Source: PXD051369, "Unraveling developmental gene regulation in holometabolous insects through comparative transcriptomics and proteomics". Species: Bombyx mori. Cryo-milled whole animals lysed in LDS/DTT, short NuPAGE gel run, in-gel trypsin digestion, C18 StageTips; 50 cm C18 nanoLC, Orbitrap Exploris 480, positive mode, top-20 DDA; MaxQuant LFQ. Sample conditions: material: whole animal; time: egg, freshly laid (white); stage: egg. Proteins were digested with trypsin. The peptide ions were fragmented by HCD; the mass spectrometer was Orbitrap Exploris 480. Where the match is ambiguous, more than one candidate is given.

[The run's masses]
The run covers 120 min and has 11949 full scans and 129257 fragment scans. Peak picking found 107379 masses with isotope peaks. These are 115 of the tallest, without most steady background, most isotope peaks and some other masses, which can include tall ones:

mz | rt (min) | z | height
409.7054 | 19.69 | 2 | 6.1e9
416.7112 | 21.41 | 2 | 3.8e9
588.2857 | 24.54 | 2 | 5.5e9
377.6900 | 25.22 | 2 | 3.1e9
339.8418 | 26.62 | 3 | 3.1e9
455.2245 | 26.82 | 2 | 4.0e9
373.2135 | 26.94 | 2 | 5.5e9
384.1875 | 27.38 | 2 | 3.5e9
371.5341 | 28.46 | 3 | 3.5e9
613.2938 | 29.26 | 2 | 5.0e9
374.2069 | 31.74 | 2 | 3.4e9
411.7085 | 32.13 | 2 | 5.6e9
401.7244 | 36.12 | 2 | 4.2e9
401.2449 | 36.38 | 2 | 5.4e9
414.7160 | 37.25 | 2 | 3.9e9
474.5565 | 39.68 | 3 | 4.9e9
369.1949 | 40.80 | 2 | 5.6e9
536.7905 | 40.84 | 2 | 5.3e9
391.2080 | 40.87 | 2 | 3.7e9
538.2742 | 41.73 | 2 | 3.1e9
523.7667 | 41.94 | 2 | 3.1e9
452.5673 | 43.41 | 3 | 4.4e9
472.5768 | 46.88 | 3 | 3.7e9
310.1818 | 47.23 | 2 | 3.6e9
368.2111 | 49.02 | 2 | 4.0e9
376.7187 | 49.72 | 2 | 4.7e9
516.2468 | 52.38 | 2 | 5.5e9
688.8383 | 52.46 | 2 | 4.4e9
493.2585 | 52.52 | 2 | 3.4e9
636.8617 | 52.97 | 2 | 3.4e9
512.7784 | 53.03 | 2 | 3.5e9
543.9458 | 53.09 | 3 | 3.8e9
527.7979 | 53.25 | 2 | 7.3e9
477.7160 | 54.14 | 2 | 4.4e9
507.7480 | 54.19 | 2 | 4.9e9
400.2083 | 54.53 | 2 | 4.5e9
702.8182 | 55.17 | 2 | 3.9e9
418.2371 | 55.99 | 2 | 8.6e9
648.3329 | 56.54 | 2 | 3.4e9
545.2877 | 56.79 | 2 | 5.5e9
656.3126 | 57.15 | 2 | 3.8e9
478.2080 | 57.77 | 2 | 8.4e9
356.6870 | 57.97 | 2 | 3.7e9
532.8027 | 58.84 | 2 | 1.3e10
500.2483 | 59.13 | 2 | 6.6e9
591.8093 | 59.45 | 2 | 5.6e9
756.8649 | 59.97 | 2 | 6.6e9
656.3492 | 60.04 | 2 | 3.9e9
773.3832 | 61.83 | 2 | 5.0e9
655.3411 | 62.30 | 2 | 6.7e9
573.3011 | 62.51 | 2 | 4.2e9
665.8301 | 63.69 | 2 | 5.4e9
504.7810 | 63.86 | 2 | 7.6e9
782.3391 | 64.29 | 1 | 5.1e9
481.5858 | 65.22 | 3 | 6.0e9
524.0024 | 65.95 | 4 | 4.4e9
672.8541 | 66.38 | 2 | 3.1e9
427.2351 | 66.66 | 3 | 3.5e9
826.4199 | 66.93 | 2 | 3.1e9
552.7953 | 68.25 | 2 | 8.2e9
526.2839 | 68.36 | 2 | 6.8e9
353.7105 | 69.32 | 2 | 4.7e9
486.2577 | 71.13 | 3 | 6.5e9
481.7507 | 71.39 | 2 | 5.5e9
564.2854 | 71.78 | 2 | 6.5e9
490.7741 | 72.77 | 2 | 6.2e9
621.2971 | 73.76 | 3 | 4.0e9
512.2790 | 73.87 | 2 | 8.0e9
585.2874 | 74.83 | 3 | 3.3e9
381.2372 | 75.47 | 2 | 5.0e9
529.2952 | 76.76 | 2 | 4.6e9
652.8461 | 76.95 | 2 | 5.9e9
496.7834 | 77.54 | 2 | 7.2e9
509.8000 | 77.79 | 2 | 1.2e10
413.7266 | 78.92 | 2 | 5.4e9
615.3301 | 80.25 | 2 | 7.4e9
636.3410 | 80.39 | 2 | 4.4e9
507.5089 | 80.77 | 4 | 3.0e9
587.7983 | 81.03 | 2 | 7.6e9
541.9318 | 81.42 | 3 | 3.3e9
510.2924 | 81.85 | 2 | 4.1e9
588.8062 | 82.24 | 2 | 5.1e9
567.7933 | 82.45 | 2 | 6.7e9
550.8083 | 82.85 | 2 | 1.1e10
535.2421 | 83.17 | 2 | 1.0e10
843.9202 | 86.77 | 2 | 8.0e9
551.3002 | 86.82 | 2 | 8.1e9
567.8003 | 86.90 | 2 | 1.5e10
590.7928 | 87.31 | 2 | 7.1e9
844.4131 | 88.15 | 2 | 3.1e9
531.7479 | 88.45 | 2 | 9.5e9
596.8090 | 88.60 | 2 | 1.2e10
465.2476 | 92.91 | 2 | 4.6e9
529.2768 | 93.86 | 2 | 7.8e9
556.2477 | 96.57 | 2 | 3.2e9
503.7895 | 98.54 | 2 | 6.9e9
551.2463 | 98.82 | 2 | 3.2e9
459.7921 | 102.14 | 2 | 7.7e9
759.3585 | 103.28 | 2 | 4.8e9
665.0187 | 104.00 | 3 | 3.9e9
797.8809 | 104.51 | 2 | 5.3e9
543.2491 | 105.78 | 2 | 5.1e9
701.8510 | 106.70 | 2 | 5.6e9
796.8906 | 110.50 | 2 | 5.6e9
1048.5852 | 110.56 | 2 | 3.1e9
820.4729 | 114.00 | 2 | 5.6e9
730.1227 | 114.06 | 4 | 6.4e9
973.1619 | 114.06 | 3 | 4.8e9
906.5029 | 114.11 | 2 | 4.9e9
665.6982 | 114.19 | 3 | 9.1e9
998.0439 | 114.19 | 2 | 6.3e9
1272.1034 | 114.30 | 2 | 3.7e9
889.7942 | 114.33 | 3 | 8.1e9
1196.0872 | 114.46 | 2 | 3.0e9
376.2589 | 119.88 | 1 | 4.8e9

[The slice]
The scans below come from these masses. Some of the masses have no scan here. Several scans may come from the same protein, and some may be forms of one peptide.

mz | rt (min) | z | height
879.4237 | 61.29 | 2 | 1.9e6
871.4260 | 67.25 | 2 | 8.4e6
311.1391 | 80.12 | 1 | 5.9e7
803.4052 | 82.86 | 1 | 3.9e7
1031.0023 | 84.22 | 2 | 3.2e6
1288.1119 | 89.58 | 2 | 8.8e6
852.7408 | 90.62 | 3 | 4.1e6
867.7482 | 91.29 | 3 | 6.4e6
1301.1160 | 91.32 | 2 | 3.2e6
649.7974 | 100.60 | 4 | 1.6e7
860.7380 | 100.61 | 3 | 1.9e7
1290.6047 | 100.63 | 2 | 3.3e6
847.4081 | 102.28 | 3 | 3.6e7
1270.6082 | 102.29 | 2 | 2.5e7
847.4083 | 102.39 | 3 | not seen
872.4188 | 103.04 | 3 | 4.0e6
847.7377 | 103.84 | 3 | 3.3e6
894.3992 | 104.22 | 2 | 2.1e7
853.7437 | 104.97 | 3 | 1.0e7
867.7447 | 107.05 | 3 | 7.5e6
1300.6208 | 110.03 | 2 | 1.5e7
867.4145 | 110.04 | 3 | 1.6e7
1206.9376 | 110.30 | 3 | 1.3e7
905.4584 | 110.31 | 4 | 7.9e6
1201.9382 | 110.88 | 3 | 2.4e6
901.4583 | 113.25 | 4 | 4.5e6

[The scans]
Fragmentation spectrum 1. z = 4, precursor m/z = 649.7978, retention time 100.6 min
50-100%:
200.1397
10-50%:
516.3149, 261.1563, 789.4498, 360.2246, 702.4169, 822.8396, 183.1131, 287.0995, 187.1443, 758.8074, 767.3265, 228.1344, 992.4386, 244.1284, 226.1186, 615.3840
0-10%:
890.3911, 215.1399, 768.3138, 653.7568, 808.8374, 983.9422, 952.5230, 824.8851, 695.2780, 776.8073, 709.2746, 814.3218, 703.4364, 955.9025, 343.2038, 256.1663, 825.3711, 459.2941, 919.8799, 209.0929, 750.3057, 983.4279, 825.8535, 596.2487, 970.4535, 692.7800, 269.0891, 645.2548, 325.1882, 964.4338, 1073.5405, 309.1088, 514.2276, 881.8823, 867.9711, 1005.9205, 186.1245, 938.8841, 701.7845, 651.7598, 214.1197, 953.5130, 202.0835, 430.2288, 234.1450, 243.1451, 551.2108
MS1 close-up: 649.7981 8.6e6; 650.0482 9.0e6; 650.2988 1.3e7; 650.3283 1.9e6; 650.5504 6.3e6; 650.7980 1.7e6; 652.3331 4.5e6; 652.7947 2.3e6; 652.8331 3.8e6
ID: NIDGNVGFMDTLSNQYSSVGVVNK plus a calcium ion in place of two protons (+37.947 Da), site not determined, 90%
Protein: Vitellogenin (VG, Q27309)
Annotated peaks: 186.1245 -> internal-NV-CO, 187.1443 -> internal-TL-CO, 200.1397 -> a2, 202.0835 -> internal-SN, 214.1197 -> internal-NV, 215.1399 -> internal-TL, 228.1344 -> b2, 243.1451 -> y2-H2O, 244.1284 -> y2-NH3, 256.1663 -> internal-VGV, 261.1563 -> y2, 287.0995 -> internal-DGN, 360.2246 -> y3, 459.2941 -> y4, 514.2276 -> b5, 516.3149 -> y5, 615.3840 -> y6, 702.4169 -> y7, 789.4498 -> y8, 824.8851 -> y15^2, 881.8823 -> y16-NH3^2, 983.9422 -> y18-NH3^2, 992.4386 -> y18^2

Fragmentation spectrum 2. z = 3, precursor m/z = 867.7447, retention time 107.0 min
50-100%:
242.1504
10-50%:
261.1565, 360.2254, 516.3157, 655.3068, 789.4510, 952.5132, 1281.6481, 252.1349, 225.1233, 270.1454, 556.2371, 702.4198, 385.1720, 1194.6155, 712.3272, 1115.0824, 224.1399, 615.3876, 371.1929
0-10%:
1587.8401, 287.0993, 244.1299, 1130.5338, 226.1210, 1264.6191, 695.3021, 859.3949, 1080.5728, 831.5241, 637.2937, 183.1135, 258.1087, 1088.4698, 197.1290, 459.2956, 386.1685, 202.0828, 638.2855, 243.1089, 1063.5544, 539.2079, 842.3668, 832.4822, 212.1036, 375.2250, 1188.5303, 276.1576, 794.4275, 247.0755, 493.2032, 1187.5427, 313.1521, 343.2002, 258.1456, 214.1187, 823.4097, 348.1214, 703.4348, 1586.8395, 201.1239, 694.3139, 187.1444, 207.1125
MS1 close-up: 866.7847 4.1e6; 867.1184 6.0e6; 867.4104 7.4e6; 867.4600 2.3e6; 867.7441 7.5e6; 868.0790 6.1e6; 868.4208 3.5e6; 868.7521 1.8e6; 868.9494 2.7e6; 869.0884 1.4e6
Compared with scan 1, the neutral mass is about 5.05 Da heavier. The peaks in common include that scan's y2, y3, y4, y5, y6, y7 and y8.
ID: (carb)-NIDGNVGFMDTLSNQYSSVGVVNK, 85% or something unlisted, 15%
Protein: Vitellogenin (VG, Q27309)
Annotated peaks: 244.1299 -> y2-NH3, 261.1565 -> y2, 287.0993 -> internal-DGN, 343.2002 -> y3-NH3, 348.1214 -> internal-MDT, 360.2254 -> y3, 386.1685 -> b3, 459.2956 -> y4, 493.2032 -> internal-SNQY, 516.3157 -> y5, 615.3876 -> y6, 638.2855 -> b6-H2O, 702.4198 -> y7, 789.4510 -> y8, 952.5132 -> y9, 1063.5544 -> y10-NH3, 1080.5728 -> y10, 1194.6155 -> y11, 1264.6191 -> y12-NH3, 1281.6481 -> y12

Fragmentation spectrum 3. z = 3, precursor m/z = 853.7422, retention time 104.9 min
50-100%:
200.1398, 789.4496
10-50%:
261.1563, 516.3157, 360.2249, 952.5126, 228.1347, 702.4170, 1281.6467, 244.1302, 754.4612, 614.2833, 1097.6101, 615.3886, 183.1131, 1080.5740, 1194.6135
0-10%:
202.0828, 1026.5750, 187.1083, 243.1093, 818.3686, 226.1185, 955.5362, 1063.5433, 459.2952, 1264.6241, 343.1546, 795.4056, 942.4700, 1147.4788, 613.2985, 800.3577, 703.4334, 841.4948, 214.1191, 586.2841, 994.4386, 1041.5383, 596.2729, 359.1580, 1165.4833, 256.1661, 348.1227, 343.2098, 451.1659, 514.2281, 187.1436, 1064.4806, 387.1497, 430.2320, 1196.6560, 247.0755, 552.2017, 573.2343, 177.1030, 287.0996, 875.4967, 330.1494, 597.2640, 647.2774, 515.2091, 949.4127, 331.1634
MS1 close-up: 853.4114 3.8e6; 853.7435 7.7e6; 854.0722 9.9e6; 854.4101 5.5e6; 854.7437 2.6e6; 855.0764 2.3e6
Compared with scan 1, this peptide measures about 36.96 Da lighter. The peaks in common include that scan's b2, y2, y3, y4, y5, y6, y7 and y8.
ID: NIDGN(deam)VGFMDTLSNQYSSVGVVNK, 90%
Protein: Vitellogenin (VG, Q27309)
Annotated peaks: 187.1083 -> internal-SV, 200.1398 -> a2, 202.0828 -> internal-SN, 214.1191 -> internal-VN, 228.1347 -> b2, 243.1093 -> internal-NQ, 244.1302 -> y2-NH3, 247.0755 -> internal-MD, 256.1661 -> internal-VGV, 261.1563 -> y2, 331.1634 -> internal-SSVG, 348.1227 -> internal-MDT, 360.2249 -> y3, 387.1497 -> internal-DGN(deam)V, 451.1659 -> internal-GFMD, 459.2952 -> y4, 515.2091 -> b5, 516.3157 -> y5, 586.2841 -> a6, 596.2729 -> b6-H2O, 614.2833 -> b6, 615.3886 -> y6, 702.4170 -> y7, 789.4496 -> y8, 800.3577 -> b8-H2O, 818.3686 -> b8, 949.4127 -> b9, 952.5126 -> y9, 1063.5433 -> y10-NH3, 1080.5740 -> y10, 1147.4788 -> b11-H2O, 1165.4833 -> b11, 1194.6135 -> y11, 1264.6241 -> y12-NH3, 1281.6467 -> y12

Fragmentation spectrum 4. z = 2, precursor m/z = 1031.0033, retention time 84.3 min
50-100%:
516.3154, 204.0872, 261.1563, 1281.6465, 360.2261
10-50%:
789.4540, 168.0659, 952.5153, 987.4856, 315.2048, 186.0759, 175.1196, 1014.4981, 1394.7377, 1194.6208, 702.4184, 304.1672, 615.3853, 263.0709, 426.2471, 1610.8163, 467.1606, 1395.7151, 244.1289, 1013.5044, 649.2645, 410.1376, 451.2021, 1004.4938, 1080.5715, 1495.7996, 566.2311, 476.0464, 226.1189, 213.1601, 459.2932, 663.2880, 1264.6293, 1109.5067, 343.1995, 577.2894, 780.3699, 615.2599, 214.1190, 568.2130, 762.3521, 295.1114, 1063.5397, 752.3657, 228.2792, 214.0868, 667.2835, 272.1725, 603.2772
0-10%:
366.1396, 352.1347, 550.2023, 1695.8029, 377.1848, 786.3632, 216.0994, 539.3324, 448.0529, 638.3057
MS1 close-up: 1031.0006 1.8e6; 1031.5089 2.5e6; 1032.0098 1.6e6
Relative to scan 3, this peptide measures about 498.21 Da lighter. Recurring here: scan 3's y5, y6, y7, y8, y9, y10, y11 and y12. Shifted by that mass: scan 3's b9 to 451.2021 (b4 here), b11 to 667.2835 (b6 here).
ID: VGFM(ox)DTLSNQYSSVGVVNK, 99%
Protein: Vitellogenin (VG, Q27309)
Annotated peaks: 214.1190 -> internal-VN, 244.1289 -> y2-NH3, 261.1563 -> y2, 263.0709 -> internal-M(ox)D, 295.1114 -> internal-FM(ox), 304.1672 -> b3, 343.1995 -> y3-NH3, 352.1347 -> internal-GFM(ox), 360.2261 -> y3, 410.1376 -> internal-FM(ox)D, 451.2021 -> b4, 459.2932 -> y4, 467.1606 -> internal-GFM(ox)D, 516.3154 -> y5, 566.2311 -> b5, 603.2772 -> b6-CH4SO, 615.3853 -> y6, 649.2645 -> b6-H2O, 667.2835 -> b6, 702.4184 -> y7, 752.3657 -> a7, 762.3521 -> b7-H2O, 780.3699 -> b7, 789.4540 -> y8, 952.5153 -> y9, 1063.5397 -> y10-NH3, 1080.5715 -> y10, 1109.5067 -> b10, 1194.6208 -> y11, 1264.6293 -> y12-NH3, 1281.6465 -> y12, 1394.7377 -> y13, 1495.7996 -> y14, 1610.8163 -> y15

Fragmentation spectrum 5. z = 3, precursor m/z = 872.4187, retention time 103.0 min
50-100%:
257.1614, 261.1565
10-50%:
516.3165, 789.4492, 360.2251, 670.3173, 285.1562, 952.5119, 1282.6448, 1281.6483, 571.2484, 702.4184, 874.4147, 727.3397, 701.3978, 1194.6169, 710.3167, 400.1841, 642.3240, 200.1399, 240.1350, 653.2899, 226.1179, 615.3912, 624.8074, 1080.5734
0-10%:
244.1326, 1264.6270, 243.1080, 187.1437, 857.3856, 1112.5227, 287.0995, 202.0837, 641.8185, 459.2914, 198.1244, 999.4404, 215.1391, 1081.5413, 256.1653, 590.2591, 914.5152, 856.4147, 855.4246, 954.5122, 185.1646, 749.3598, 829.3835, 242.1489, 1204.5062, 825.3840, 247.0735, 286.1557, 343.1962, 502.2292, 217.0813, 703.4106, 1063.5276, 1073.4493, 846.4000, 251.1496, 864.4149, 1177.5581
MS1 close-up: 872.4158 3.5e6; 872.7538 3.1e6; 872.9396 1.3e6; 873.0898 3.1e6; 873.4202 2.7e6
Compared with scan 2, the neutral mass is about 14.02 Da heavier. The peaks in common include that scan's y4, y5, y7, y8, y9, y10, y11 and y12. Shifted by that mass: that scan's b3 to 400.1841.
ID: (cam)-NIDGNVGFMDTLSNQYSSVGVVNK, 65% or something unlisted, 35%
Protein: Vitellogenin (VG, Q27309), if the peptide is right
Annotated peaks: 187.1437 -> internal-TL-CO, 202.0837 -> internal-SN, 215.1391 -> internal-TL, 217.0813 -> internal-DT, 243.1080 -> internal-NQ, 244.1326 -> y2-NH3, 247.0735 -> internal-MD, 256.1653 -> internal-VGV, 257.1614 -> a2, 261.1565 -> y2, 285.1562 -> b2, 287.0995 -> internal-DGN, 343.1962 -> y3-NH3, 360.2251 -> y3, 400.1841 -> b3, 459.2914 -> y4, 516.3165 -> y5, 571.2484 -> b5, 642.3240 -> a6, 653.2899 -> b6-NH3, 670.3173 -> b6, 702.4184 -> y7, 710.3167 -> b7-NH3, 727.3397 -> b7, 789.4492 -> y8, 857.3856 -> b8-NH3, 874.4147 -> b8, 952.5119 -> y9, 1080.5734 -> y10, 1194.6169 -> y11, 1204.5062 -> b11-NH3, 1264.6270 -> y12-NH3, 1281.6483 -> y12, 1282.6448 -> y12 iso1

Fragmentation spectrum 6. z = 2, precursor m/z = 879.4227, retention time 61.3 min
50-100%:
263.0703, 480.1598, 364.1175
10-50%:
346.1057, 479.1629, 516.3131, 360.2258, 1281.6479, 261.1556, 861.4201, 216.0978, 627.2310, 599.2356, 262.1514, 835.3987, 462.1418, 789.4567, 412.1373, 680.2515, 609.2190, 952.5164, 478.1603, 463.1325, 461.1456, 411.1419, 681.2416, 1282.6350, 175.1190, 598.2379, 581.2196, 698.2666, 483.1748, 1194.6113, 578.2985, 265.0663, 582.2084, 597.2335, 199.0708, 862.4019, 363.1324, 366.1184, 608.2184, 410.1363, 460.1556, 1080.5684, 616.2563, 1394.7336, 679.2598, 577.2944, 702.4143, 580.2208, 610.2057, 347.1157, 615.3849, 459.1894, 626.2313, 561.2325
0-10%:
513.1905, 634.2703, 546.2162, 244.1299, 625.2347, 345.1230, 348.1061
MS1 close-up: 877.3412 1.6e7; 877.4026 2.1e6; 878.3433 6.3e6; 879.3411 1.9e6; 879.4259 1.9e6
Against scan 4, the neutral mass is about 303.16 Da lighter. Shared peaks include scan 4's y6, y7, y8, y9, y10, y11, y12 and y13. Moved by the same mass: scan 4's b5 to 263.0703 (b2 here), b6 to 364.1175 (b3 here).
ID: M(ox)DTLSNQYSSVGVVNK, 99%
Protein: Vitellogenin (VG, Q27309)
Annotated peaks: 199.0708 -> b2-CH4SO, 244.1299 -> y2-NH3, 261.1556 -> y2, 263.0703 -> b2, 346.1057 -> b3-H2O, 360.2258 -> y3, 364.1175 -> b3, 459.1894 -> b4-H2O, 516.3131 -> y5, 546.2162 -> b5-H2O, 615.3849 -> y6, 702.4143 -> y7, 789.4567 -> y8, 952.5164 -> y9, 1080.5684 -> y10, 1194.6113 -> y11, 1281.6479 -> y12, 1394.7336 -> y13

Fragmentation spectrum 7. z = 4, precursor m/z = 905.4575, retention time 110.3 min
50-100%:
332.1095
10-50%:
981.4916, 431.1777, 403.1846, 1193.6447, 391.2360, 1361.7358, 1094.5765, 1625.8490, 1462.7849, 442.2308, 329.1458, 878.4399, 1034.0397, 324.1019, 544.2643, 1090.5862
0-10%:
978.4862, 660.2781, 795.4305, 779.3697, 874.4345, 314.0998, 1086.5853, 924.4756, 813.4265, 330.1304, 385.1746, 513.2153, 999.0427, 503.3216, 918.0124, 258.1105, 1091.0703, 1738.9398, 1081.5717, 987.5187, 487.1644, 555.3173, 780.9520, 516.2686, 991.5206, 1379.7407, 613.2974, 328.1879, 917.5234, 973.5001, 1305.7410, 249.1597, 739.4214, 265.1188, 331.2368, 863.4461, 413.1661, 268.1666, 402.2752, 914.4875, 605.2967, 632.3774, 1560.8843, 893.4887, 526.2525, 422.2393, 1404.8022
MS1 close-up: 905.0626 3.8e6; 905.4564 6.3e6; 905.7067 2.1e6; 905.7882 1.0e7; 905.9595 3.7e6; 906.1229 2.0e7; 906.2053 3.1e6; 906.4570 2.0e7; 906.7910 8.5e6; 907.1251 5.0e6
ID: NIDGNVGFM(ox)DTLSNQYSSVGVVNK(cam)LQFNIPFK, 40% or something unlisted, 60%
Protein: Vitellogenin (VG, Q27309), if the peptide is right
Annotated peaks: 391.2360 -> y3, 613.2974 -> b6, 780.9520 -> y13^2, 893.4887 -> y7, 917.5234 -> y16^2, 999.0427 -> y17^2, 1305.7410 -> y10, 1404.8022 -> y11, 1560.8843 -> y13

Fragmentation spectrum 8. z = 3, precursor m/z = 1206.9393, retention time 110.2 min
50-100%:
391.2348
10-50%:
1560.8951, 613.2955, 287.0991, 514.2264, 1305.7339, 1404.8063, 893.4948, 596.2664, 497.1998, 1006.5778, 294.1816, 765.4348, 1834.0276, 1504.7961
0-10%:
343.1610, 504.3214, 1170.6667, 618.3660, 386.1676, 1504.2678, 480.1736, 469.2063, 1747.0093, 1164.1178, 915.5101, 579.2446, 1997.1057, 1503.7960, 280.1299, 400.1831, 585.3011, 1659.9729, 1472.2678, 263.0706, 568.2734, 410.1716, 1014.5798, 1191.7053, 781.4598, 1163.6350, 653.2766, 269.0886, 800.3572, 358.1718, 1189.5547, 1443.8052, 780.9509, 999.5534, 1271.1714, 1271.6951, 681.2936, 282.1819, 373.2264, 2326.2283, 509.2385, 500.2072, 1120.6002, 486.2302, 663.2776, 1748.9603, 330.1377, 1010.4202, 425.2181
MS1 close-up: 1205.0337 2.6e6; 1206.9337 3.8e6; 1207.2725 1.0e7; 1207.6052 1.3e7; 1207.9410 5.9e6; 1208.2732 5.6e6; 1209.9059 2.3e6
ID: NIDGNVGFM(ox)DTLSNQYSSVGVVNK(cam)LQFNIPFK, 90%
Protein: Vitellogenin (VG, Q27309)
Annotated peaks: 263.0706 -> internal-M(ox)D, 287.0991 -> internal-DGN, 294.1816 -> y2, 343.1610 -> b3, 373.2264 -> y3-H2O, 386.1676 -> internal-DGNV, 391.2348 -> y3, 400.1831 -> b4, 486.2302 -> a5, 497.1998 -> b5-NH3, 504.3214 -> y4, 514.2264 -> b5, 585.3011 -> a6, 596.2664 -> b6-NH3, 613.2955 -> b6, 618.3660 -> y5, 765.4348 -> y6, 780.9509 -> y13^2, 781.4598 -> y13^2 iso1, 800.3572 -> b8-NH3, 893.4948 -> y7, 1006.5778 -> y8, 1163.6350 -> y20^2, 1191.7053 -> y9, 1305.7339 -> y10, 1404.8063 -> y11, 1560.8951 -> y13, 1659.9729 -> y14, 1747.0093 -> y15, 1834.0276 -> y16, 1997.1057 -> y17, 2326.2283 -> y20

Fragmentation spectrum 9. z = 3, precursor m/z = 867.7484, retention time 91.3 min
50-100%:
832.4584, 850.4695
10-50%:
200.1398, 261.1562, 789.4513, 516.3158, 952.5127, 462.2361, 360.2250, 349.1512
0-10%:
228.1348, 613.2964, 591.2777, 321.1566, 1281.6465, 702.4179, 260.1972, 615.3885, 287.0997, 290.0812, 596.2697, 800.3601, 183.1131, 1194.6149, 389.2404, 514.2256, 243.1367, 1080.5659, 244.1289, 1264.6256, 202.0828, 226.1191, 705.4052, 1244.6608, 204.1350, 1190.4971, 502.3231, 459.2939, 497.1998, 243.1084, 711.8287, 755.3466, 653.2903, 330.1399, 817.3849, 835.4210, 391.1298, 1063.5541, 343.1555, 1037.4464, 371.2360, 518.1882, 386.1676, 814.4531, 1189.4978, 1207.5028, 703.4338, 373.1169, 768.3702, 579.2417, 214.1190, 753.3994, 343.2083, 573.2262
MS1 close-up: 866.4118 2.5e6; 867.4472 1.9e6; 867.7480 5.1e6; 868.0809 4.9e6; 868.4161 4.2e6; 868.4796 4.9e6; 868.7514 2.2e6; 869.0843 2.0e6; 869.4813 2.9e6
ID: no reliable match

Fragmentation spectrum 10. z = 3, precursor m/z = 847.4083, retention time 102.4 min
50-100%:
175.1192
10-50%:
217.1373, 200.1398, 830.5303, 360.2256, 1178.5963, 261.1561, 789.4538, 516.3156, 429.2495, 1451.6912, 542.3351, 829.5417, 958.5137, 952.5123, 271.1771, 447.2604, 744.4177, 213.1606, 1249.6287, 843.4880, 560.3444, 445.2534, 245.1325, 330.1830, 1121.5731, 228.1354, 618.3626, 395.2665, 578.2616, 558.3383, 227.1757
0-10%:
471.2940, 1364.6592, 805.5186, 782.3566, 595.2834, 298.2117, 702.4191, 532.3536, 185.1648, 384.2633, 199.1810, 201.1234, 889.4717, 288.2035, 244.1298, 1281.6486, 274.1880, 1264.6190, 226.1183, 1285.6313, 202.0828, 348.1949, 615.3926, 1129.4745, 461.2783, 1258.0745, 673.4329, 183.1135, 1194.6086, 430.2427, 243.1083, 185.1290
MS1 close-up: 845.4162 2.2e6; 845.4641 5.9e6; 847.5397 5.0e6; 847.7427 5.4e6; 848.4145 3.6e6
ID: NID(-h2o)GNVGFMDTLSNQYSSVGVVNK, 35% or something unlisted, 65%
Protein: Vitellogenin (VG, Q27309), if the peptide is right
Annotated peaks: 200.1398 -> a2, 228.1354 -> b2, 244.1298 -> y2-NH3, 261.1561 -> y2, 360.2256 -> y3, 516.3156 -> y5, 578.2616 -> b6-NH3, 595.2834 -> b6, 615.3926 -> y6, 702.4191 -> y7, 782.3566 -> b8-NH3, 789.4538 -> y8, 952.5123 -> y9, 1129.4745 -> b11-NH3, 1194.6086 -> y11, 1264.6190 -> y12-NH3, 1281.6486 -> y12

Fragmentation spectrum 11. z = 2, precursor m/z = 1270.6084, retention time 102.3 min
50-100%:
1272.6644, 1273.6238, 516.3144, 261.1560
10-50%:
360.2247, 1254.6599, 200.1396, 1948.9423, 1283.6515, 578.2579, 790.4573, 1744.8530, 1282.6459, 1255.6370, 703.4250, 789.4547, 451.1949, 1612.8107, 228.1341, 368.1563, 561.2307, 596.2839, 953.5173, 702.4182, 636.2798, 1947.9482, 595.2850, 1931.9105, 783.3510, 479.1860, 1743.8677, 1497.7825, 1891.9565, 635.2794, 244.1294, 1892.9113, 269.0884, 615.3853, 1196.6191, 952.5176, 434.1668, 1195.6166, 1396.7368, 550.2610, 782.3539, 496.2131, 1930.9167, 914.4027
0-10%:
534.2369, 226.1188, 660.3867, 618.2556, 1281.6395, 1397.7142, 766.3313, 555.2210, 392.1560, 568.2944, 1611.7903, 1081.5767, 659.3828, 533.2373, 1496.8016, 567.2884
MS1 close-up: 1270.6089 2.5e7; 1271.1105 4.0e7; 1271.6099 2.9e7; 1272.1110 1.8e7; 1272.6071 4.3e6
ID: NID(-h2o)GNVGFMDTLSNQYSSVGVVNK, 40% or something unlisted, 60%
Protein: Vitellogenin (VG, Q27309), if the peptide is right
Annotated peaks: 200.1396 -> a2, 228.1341 -> b2, 244.1294 -> y2-NH3, 261.1560 -> y2, 269.0884 -> internal-D(-h2o)GN, 360.2247 -> y3, 368.1563 -> internal-D(-h2o)GNV, 479.1860 -> b5-NH3, 496.2131 -> b5, 516.3144 -> y5, 567.2884 -> a6, 578.2579 -> b6-NH3, 595.2850 -> b6, 615.3853 -> y6, 635.2794 -> b7-NH3, 702.4182 -> y7, 782.3539 -> b8-NH3, 789.4547 -> y8, 952.5176 -> y9, 1281.6395 -> y12

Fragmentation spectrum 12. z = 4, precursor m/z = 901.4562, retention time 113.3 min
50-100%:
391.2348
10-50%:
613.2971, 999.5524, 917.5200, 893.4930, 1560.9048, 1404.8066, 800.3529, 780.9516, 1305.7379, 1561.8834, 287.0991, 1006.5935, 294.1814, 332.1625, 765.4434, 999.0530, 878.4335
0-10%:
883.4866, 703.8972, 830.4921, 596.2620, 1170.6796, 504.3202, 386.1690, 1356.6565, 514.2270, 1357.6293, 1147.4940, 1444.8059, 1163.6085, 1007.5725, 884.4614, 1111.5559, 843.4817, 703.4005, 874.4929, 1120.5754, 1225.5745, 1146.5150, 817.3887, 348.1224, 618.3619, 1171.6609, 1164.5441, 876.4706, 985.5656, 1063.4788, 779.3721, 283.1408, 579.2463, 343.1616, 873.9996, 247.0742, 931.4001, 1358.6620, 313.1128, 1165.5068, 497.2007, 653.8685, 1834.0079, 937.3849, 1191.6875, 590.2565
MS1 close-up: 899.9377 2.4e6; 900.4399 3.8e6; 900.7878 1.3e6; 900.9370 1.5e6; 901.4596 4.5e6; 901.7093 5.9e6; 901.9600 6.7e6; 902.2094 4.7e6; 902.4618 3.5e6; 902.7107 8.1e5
Relative to scan 8, the neutral mass is about 16.00 Da lighter. Recurring here: that scan's y6, y7, y9, y10, y11, y13, y13^2 and y16.
ID: NIDGNVGFMDTLSNQYSSVGVVNK(cam)LQFNIPFK, 75% or something unlisted, 25%
Protein: Vitellogenin (VG, Q27309), if the peptide is right
Annotated peaks: 247.0742 -> internal-MD, 287.0991 -> internal-DGN, 294.1814 -> y2, 343.1616 -> b3, 348.1224 -> internal-MDT, 386.1690 -> internal-DGNV, 391.2348 -> y3, 497.2007 -> b5-NH3, 504.3202 -> y4, 514.2270 -> b5, 596.2620 -> b6-NH3, 613.2971 -> b6, 618.3619 -> y5, 765.4434 -> y6, 780.9516 -> y13^2, 800.3529 -> b8-NH3, 817.3887 -> b8, 830.4921 -> y14^2, 873.9996 -> y15^2, 876.4706 -> y7-NH3, 893.4930 -> y7, 917.5200 -> y16^2, 931.4001 -> b9-NH3, 999.0530 -> y17^2, 999.5524 -> y17^2 iso1, 1147.4940 -> b11-NH3, 1163.6085 -> y20^2, 1191.6875 -> y9, 1305.7379 -> y10, 1404.8066 -> y11, 1560.9048 -> y13, 1834.0079 -> y16

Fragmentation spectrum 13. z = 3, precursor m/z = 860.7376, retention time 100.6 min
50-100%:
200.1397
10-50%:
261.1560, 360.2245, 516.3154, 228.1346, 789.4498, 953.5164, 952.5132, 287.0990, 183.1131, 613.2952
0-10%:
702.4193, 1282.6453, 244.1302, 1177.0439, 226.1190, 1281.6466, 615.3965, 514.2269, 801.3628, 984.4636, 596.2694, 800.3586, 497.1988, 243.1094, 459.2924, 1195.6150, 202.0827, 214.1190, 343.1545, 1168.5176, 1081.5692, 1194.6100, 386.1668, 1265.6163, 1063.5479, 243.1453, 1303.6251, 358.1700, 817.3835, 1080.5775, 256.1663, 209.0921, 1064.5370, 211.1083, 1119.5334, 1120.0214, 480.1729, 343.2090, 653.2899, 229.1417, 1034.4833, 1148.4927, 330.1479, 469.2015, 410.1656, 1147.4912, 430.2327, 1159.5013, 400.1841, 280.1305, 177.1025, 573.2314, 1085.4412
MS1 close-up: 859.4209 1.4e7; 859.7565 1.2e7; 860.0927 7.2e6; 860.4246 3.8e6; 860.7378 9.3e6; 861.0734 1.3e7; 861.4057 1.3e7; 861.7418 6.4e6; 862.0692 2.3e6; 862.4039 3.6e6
Relative to scan 1, this peptide measures about 15.97 Da lighter. Recurring here: that scan's b2, b5, y2, y3, y4, y5, y7 and y8. Shifted by that mass, divided by the ion's charge: scan 1's y18^2 to 984.4636.
ID: NIDGNVGFMDTLSNQYSSVGVVNK and a sodium ion in place of a proton (+21.982 Da), position not fixed by the fragments, 90%
Protein: Vitellogenin (VG, Q27309)
Annotated peaks: 200.1397 -> a2, 202.0827 -> internal-SN, 211.1083 -> b2-NH3, 214.1190 -> internal-NV, 228.1346 -> b2, 243.1094 -> internal-NQ, 243.1453 -> y2-H2O, 244.1302 -> y2-NH3, 256.1663 -> internal-VGV, 261.1560 -> y2, 287.0990 -> internal-DGN, 360.2245 -> y3, 386.1668 -> internal-DGNV, 400.1841 -> b4, 459.2924 -> y4, 497.1988 -> b5-NH3, 514.2269 -> b5, 516.3154 -> y5, 596.2694 -> b6-NH3, 613.2952 -> b6, 653.2899 -> b7-NH3, 702.4193 -> y7, 789.4498 -> y8, 800.3586 -> b8-NH3, 817.3835 -> b8, 952.5132 -> y9, 953.5164 -> y9 iso1, 984.4636 -> y18^2, 1063.5479 -> y10-NH3, 1080.5775 -> y10, 1085.4412 -> b10, 1119.5334 -> y21^2, 1177.0439 -> y22^2, 1194.6100 -> y11, 1195.6150 -> y11 iso1, 1281.6466 -> y12, 1282.6453 -> y12 iso1

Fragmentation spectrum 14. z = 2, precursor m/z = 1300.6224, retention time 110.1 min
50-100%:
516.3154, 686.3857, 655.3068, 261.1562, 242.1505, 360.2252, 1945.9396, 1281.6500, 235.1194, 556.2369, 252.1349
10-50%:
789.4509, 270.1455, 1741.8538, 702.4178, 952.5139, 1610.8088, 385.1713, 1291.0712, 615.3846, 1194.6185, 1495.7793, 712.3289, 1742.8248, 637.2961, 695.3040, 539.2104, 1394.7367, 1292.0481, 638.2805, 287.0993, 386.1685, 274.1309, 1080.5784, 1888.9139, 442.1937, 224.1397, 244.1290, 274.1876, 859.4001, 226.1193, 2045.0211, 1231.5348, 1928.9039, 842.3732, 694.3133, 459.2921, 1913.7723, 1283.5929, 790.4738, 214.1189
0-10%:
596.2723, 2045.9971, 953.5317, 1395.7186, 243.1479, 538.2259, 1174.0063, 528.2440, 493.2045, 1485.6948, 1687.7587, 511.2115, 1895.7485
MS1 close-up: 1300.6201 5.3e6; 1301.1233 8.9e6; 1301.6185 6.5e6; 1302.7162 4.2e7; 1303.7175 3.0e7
Compared with scan 2, this peptide measures about 0.98 Da lighter. Recurring here: that scan's y5, y6, y7, y8, y9, y10, y11 and y12.
ID: (ac)-NIDGNVGFMDTLSNQYSSVGVVNK, 55% or something unlisted, 45%
Protein: Vitellogenin (VG, Q27309), if the peptide is right
Annotated peaks: 214.1189 -> internal-NV, 242.1505 -> a2, 243.1479 -> y2-H2O, 244.1290 -> y2-NH3, 252.1349 -> b2-H2O, 261.1562 -> y2, 270.1455 -> b2, 287.0993 -> internal-DGN, 360.2252 -> y3, 385.1713 -> b3, 386.1685 -> internal-DGNV, 442.1937 -> b4, 459.2921 -> y4, 493.2045 -> internal-SNQY, 516.3154 -> y5, 528.2440 -> a5, 538.2259 -> b5-H2O, 539.2104 -> b5-NH3, 556.2369 -> b5, 615.3846 -> y6, 637.2961 -> b6-H2O, 638.2805 -> b6-NH3, 655.3068 -> b6, 694.3133 -> b7-H2O, 695.3040 -> b7-NH3, 702.4178 -> y7, 712.3289 -> b7, 789.4509 -> y8, 842.3732 -> b8-NH3, 859.4001 -> b8, 952.5139 -> y9, 1080.5784 -> y10, 1194.6185 -> y11, 1281.6500 -> y12, 1394.7367 -> y13, 1495.7793 -> y14, 1610.8088 -> y15, 1741.8538 -> y16, 1888.9139 -> y17, 1928.9039 -> y18-NH3, 1945.9396 -> y18, 2045.0211 -> y19

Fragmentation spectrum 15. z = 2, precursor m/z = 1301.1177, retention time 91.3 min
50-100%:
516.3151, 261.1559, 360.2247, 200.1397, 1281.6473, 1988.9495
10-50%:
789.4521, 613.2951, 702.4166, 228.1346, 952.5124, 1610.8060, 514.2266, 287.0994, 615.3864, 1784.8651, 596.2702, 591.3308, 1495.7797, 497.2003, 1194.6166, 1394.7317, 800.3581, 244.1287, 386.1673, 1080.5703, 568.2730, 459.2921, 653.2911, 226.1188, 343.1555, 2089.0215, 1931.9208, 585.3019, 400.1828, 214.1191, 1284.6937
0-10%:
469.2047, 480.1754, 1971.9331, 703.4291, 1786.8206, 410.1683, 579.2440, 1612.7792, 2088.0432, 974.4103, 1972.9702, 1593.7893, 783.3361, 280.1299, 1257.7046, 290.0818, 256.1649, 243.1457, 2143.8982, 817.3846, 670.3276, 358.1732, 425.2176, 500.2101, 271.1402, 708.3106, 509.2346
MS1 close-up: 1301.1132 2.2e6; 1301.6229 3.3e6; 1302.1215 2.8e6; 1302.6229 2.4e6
ID: none found

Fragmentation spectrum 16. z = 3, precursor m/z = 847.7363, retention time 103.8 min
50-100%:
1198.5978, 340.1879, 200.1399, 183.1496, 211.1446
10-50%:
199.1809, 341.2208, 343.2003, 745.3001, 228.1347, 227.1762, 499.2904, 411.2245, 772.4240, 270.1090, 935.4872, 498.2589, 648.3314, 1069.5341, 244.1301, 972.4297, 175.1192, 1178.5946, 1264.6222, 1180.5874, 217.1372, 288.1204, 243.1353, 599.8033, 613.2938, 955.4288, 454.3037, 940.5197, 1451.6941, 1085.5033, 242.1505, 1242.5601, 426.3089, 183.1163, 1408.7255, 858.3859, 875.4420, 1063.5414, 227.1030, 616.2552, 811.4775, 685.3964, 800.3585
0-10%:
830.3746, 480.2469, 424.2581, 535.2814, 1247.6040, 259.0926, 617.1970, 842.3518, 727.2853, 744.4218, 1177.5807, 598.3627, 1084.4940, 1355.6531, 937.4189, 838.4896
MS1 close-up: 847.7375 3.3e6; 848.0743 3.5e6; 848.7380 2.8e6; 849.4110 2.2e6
ID: NIDGNVGFMDTLSNQYSSVGVVN(-nh3)K, 75% or something unlisted, 25%
Protein: Vitellogenin (VG, Q27309), if the peptide is right
Annotated peaks: 200.1399 -> a2, 227.1030 -> y2-NH3, 228.1347 -> b2, 244.1301 -> y2, 343.2003 -> y3, 424.2581 -> y4-H2O, 499.2904 -> y5, 598.3627 -> y6, 613.2938 -> b6, 685.3964 -> y7, 772.4240 -> y8, 800.3585 -> b8-NH3, 935.4872 -> y9, 1063.5414 -> y10, 1177.5807 -> y11, 1247.6040 -> y12-NH3, 1264.6222 -> y12

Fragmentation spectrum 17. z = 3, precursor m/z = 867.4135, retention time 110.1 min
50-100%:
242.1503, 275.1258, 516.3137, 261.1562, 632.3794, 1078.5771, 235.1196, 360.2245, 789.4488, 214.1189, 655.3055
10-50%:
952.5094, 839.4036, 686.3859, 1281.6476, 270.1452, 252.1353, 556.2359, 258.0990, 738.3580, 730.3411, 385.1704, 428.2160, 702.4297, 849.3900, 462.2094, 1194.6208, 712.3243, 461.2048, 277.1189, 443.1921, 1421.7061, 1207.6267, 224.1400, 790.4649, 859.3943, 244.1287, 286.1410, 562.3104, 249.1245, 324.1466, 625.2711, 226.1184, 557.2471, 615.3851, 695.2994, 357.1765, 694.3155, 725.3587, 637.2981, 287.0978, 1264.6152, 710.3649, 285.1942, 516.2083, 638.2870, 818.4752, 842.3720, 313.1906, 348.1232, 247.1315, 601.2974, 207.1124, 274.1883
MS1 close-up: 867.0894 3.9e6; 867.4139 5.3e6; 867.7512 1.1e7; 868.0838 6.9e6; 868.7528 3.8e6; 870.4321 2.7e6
Relative to scan 2, the neutral mass is about 0.99 Da lighter. Recurring here: scan 2's y2, y3, y5, y6, y8, y9, y11 and y12. Moved by the same mass: scan 2's b3 to 385.1704.
ID: (ac)-NIDGNVGFMDTLSNQYSSVGVVNK, 75% or something unlisted, 25%
Protein: Vitellogenin (VG, Q27309), if the peptide is right
Annotated peaks: 214.1189 -> internal-NV, 242.1503 -> a2, 244.1287 -> y2-NH3, 252.1353 -> b2-H2O, 261.1562 -> y2, 270.1452 -> b2, 286.1410 -> internal-IDG, 287.0978 -> internal-DGN, 348.1232 -> internal-MDT, 357.1765 -> a3, 360.2245 -> y3, 385.1704 -> b3, 461.2048 -> internal-MDTL, 516.3137 -> y5, 556.2359 -> b5, 615.3851 -> y6, 637.2981 -> b6-H2O, 655.3055 -> b6, 694.3155 -> b7-H2O, 695.2994 -> b7-NH3, 712.3243 -> b7, 789.4488 -> y8, 842.3720 -> b8-NH3, 859.3943 -> b8, 952.5094 -> y9, 1194.6208 -> y11, 1264.6152 -> y12-NH3, 1281.6476 -> y12

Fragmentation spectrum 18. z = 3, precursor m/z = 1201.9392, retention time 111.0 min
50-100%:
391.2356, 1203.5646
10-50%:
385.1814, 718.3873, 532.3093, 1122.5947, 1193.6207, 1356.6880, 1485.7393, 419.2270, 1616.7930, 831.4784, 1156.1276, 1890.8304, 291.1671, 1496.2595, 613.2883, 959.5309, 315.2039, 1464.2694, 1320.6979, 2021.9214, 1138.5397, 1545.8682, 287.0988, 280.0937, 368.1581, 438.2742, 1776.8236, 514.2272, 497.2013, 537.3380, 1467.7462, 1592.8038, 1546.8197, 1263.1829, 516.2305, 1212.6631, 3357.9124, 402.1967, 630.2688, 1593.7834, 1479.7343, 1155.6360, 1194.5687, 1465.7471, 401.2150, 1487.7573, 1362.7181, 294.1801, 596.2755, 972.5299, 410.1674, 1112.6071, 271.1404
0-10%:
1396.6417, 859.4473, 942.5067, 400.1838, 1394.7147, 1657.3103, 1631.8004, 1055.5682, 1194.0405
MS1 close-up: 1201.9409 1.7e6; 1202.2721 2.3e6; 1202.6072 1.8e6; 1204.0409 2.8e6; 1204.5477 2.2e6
ID: not identified

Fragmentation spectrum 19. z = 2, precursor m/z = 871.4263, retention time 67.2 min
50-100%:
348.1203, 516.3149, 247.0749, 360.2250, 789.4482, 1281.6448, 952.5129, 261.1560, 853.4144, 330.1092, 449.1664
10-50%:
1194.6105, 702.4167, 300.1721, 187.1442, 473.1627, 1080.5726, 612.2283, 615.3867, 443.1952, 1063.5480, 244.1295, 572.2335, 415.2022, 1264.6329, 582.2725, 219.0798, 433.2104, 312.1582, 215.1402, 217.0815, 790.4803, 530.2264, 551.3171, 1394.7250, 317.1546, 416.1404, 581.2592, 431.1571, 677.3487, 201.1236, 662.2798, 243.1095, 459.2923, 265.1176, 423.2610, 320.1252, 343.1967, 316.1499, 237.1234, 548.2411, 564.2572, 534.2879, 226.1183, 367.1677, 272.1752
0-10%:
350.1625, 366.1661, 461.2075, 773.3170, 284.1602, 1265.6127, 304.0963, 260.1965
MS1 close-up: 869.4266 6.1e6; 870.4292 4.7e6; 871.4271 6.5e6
Relative to scan 6, this peptide measures about 15.99 Da lighter. Recurring here: that scan's y6, y7, y8, y9, y10, y11, y12 and y13. Shifted by that mass: that scan's b2 to 247.0749, b3 to 348.1203.
ID: MDTLSNQYSSVGVVNK, 99%
Protein: Vitellogenin (VG, Q27309)
Annotated peaks: 187.1442 -> internal-TL-CO, 201.1236 -> internal-LS, 215.1402 -> internal-TL, 217.0815 -> internal-DT, 219.0798 -> a2, 243.1095 -> internal-NQ, 244.1295 -> y2-NH3, 247.0749 -> b2, 261.1560 -> y2, 320.1252 -> a3, 330.1092 -> b3-H2O, 343.1967 -> y3-NH3, 348.1203 -> b3, 360.2250 -> y3, 433.2104 -> a4, 443.1952 -> b4-H2O, 459.2923 -> y4, 461.2075 -> b4, 516.3149 -> y5, 530.2264 -> b5-H2O, 548.2411 -> b5, 615.3867 -> y6, 662.2798 -> b6, 702.4167 -> y7, 773.3170 -> b7-NH3, 789.4482 -> y8, 952.5129 -> y9, 1063.5480 -> y10-NH3, 1080.5726 -> y10, 1194.6105 -> y11, 1281.6448 -> y12, 1394.7250 -> y13

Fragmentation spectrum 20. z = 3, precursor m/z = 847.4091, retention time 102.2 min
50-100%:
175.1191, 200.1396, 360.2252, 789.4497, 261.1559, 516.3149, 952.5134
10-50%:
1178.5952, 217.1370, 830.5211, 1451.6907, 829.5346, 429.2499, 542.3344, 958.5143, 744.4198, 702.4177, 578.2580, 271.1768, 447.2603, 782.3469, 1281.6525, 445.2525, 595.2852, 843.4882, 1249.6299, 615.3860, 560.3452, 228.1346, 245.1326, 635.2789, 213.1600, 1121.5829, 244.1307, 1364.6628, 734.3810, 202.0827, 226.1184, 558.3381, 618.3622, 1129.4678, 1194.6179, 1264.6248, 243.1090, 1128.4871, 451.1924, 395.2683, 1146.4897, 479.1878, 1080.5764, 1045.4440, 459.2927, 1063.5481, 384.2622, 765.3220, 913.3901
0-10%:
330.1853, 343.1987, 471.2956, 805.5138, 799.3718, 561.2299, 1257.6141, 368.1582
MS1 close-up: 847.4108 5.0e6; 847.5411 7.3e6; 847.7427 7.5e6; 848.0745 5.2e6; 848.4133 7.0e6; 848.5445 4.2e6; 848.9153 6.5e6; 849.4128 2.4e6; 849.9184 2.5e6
Compared with scan 3, the neutral mass is about 19.00 Da lighter. The peaks in common include that scan's y5, y6, y7, y8, y9, y10, y11 and y12. Shifted by that mass: scan 3's b6 to 595.2852, b8 to 799.3718, b11 to 1146.4897.
ID: NID(-h2o)GNVGFMDTLSNQYSSVGVVNK, 85% or something unlisted, 15%
Protein: Vitellogenin (VG, Q27309)
Annotated peaks: 200.1396 -> a2, 202.0827 -> internal-SN, 228.1346 -> b2, 243.1090 -> internal-NQ, 244.1307 -> y2-NH3, 261.1559 -> y2, 343.1987 -> y3-NH3, 360.2252 -> y3, 368.1582 -> internal-D(-h2o)GNV, 459.2927 -> y4, 479.1878 -> b5-NH3, 516.3149 -> y5, 578.2580 -> b6-NH3, 595.2852 -> b6, 615.3860 -> y6, 635.2789 -> b7-NH3, 702.4177 -> y7, 782.3469 -> b8-NH3, 789.4497 -> y8, 799.3718 -> b8, 913.3901 -> b9-NH3, 952.5134 -> y9, 1045.4440 -> b10, 1063.5481 -> y10-NH3, 1080.5764 -> y10, 1128.4871 -> b11-H2O, 1129.4678 -> b11-NH3, 1146.4897 -> b11, 1194.6179 -> y11, 1264.6248 -> y12-NH3, 1281.6525 -> y12

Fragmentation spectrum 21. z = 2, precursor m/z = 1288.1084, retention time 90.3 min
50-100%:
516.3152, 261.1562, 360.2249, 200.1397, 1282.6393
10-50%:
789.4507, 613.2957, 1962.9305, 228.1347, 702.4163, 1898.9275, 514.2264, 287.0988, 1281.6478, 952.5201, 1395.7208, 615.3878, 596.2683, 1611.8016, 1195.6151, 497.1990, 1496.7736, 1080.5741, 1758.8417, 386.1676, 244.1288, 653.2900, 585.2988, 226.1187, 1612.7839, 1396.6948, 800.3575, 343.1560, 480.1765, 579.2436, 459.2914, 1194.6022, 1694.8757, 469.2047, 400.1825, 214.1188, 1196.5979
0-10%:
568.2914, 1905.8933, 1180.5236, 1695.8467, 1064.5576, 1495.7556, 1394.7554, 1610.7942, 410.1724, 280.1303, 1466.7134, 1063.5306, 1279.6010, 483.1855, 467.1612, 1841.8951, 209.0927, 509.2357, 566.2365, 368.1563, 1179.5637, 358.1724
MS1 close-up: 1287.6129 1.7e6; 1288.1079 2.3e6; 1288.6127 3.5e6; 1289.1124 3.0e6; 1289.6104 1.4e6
Compared with scan 3, this peptide measures about 16.00 Da heavier. Recurring here: scan 3's y3, y4, y5, y6, y7, y8, y9 and y10.
ID: NIDGNVGFM(ox)DTLSN(deam)QYSSVGVVNK, 98%
Protein: Vitellogenin (VG, Q27309)
Annotated peaks: 200.1397 -> a2, 214.1188 -> internal-NV, 228.1347 -> b2, 244.1288 -> y2-NH3, 261.1562 -> y2, 287.0988 -> internal-DGN, 343.1560 -> b3, 360.2249 -> y3, 386.1676 -> internal-DGNV, 400.1825 -> b4, 459.2914 -> y4, 467.1612 -> internal-GFM(ox)D, 497.1990 -> b5-NH3, 514.2264 -> b5, 516.3152 -> y5, 585.2988 -> a6, 596.2683 -> b6-NH3, 613.2957 -> b6, 615.3878 -> y6, 653.2900 -> b7-NH3, 702.4163 -> y7, 789.4507 -> y8, 800.3575 -> b8-NH3, 952.5201 -> y9, 1063.5306 -> y10-NH3, 1080.5741 -> y10, 1195.6151 -> y11, 1279.6010 -> p-NH3^2, 1282.6393 -> y12, 1395.7208 -> y13, 1496.7736 -> y14, 1611.8016 -> y15, 1758.8417 -> y16, 1841.8951 -> y17-CH4SO, 1898.9275 -> y18-CH4SO, 1905.8933 -> y17, 1962.9305 -> y18

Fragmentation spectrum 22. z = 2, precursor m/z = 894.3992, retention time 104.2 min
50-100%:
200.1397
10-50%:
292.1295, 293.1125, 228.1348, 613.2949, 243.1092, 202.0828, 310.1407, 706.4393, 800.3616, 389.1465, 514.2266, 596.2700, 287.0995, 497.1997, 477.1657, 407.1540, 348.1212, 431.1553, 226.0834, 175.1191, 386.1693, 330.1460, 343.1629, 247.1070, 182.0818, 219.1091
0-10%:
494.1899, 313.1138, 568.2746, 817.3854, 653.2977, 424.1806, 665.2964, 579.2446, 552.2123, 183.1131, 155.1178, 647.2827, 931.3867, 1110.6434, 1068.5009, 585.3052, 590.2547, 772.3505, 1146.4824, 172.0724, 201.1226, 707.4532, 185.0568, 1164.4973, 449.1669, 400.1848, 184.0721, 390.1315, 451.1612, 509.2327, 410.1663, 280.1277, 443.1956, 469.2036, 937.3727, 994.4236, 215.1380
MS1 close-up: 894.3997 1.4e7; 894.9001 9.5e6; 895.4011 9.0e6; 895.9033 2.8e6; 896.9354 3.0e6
Against scan 13, this peptide measures about 792.41 Da lighter. Shared peaks include that scan's b2, b4, b5, b6 and b8.
ID: NIDGNVGFMDTLSNQY, 99%
Protein: Vitellogenin (VG, Q27309)
Annotated peaks: 172.0724 -> internal-GN, 182.0818 -> y1, 183.1131 -> internal-LS-H2O, 184.0721 -> internal-SN-H2O, 200.1397 -> a2, 201.1226 -> internal-LS, 202.0828 -> internal-SN, 215.1380 -> internal-TL, 228.1348 -> b2, 243.1092 -> internal-NQ, 287.0995 -> internal-DGN, 292.1295 -> y2-H2O, 293.1125 -> y2-NH3, 310.1407 -> y2, 343.1629 -> b3, 348.1212 -> internal-MDT, 386.1693 -> internal-DGNV, 400.1848 -> b4, 407.1540 -> y3-NH3, 424.1806 -> y3, 494.1899 -> y4-NH3, 497.1997 -> b5-NH3, 514.2266 -> b5, 596.2700 -> b6-NH3, 613.2949 -> b6, 800.3616 -> b8-NH3, 817.3854 -> b8, 1146.4824 -> b11-H2O, 1164.4973 -> b11

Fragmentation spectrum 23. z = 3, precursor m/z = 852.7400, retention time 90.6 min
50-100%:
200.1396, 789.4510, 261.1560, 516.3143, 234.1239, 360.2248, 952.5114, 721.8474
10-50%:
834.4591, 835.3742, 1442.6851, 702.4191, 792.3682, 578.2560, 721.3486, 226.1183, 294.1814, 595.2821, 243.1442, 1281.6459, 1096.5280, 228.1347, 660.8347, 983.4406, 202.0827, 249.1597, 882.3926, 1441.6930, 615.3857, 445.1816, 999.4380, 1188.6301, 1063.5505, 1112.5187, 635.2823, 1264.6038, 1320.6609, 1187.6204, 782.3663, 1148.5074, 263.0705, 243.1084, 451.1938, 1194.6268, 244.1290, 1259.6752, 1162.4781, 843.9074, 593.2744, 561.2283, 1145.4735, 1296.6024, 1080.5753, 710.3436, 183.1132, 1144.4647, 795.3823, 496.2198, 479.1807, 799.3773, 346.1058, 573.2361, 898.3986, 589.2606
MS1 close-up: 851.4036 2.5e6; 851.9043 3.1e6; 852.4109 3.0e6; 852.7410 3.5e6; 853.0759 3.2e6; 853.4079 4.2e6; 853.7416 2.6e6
Compared with scan 20, the neutral mass is about 15.99 Da heavier. The peaks in common include that scan's y5, y6, y7, y8, y9, y10, y11 and y12. Moved by the same mass: scan 20's b11 to 1162.4781.
ID: NID(-h2o)GNVGFM(ox)DTLSNQYSSVGVVNK, 85% or something unlisted, 15%
Protein: Vitellogenin (VG, Q27309)
Annotated peaks: 200.1396 -> a2, 202.0827 -> internal-SN, 228.1347 -> b2, 243.1084 -> internal-NQ, 243.1442 -> y2-H2O, 244.1290 -> y2-NH3, 261.1560 -> y2, 263.0705 -> internal-M(ox)D, 360.2248 -> y3, 479.1807 -> b5-NH3, 496.2198 -> b5, 516.3143 -> y5, 578.2560 -> b6-NH3, 595.2821 -> b6, 615.3857 -> y6, 635.2823 -> b7-NH3, 702.4191 -> y7, 789.4510 -> y8, 799.3773 -> b8, 952.5114 -> y9, 1063.5505 -> y10-NH3, 1080.5753 -> y10, 1144.4647 -> b11-H2O, 1145.4735 -> b11-NH3, 1162.4781 -> b11, 1194.6268 -> y11, 1264.6038 -> y12-NH3, 1281.6459 -> y12

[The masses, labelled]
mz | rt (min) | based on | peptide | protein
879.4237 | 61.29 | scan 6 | M(ox)DTLSNQYSSVGVVNK | VG
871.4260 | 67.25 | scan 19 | MDTLSNQYSSVGVVNK | VG
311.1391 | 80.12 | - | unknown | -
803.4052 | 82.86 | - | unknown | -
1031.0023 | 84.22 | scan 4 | VGFM(ox)DTLSNQYSSVGVVNK | VG
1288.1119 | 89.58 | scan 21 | NIDGNVGFM(ox)DTLSN(deam)QYSSVGVVNK | VG
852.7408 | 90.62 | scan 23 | NID(-h2o)GNVGFM(ox)DTLSNQYSSVGVVNK | VG
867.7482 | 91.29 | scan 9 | unknown | -
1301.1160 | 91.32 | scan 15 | unknown | -
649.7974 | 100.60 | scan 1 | NIDGNVGFMDTLSNQYSSVGVVNK with a calcium ion in place of two protons (+37.947 Da) (unlocalised) | VG
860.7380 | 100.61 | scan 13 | NIDGNVGFMDTLSNQYSSVGVVNK and a sodium ion in place of a proton (+21.982 Da), position not fixed by the fragments | VG
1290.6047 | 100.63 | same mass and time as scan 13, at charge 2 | NIDGNVGFMDTLSNQYSSVGVVNK with a sodium ion in place of a proton (+21.982 Da) (unlocalised) | VG
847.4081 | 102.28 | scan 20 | NID(-h2o)GNVGFMDTLSNQYSSVGVVNK | VG
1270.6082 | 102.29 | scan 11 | NID(-h2o)GNVGFMDTLSNQYSSVGVVNK (only a guess) | VG, if the peptide is right
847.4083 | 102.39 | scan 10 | NID(-h2o)GNVGFMDTLSNQYSSVGVVNK (only a guess) | VG, if the peptide is right
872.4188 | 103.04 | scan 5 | (cam)-NIDGNVGFMDTLSNQYSSVGVVNK (uncertain) | VG, if the peptide is right
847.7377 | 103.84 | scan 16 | NIDGNVGFMDTLSNQYSSVGVVN(-nh3)K (uncertain) | VG, if the peptide is right
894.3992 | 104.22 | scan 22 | NIDGNVGFMDTLSNQY | VG
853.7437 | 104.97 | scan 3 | NIDGN(deam)VGFMDTLSNQYSSVGVVNK | VG
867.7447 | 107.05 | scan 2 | (carb)-NIDGNVGFMDTLSNQYSSVGVVNK | VG
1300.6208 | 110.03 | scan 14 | (ac)-NIDGNVGFMDTLSNQYSSVGVVNK (uncertain) | VG, if the peptide is right
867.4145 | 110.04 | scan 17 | (ac)-NIDGNVGFMDTLSNQYSSVGVVNK (uncertain) | VG, if the peptide is right
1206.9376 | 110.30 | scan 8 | NIDGNVGFM(ox)DTLSNQYSSVGVVNK(cam)LQFNIPFK | VG
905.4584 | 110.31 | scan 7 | NIDGNVGFM(ox)DTLSNQYSSVGVVNK(cam)LQFNIPFK (only a guess) | VG, if the peptide is right
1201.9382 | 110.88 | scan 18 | unknown | -
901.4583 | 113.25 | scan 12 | NIDGNVGFMDTLSNQYSSVGVVNK(cam)LQFNIPFK (uncertain) | VG, if the peptide is right

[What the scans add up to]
- Scans 1, 2, 3, 4, 6, 8, 13, 19, 20, 21, 22 and 23: 5 peptides of Vitellogenin (VG, Q27309). These scans cover residues 988-1019 of its 1782 residues. Scans 5, 7, 10, 11, 12, 14, 16 and 17 may belong here too.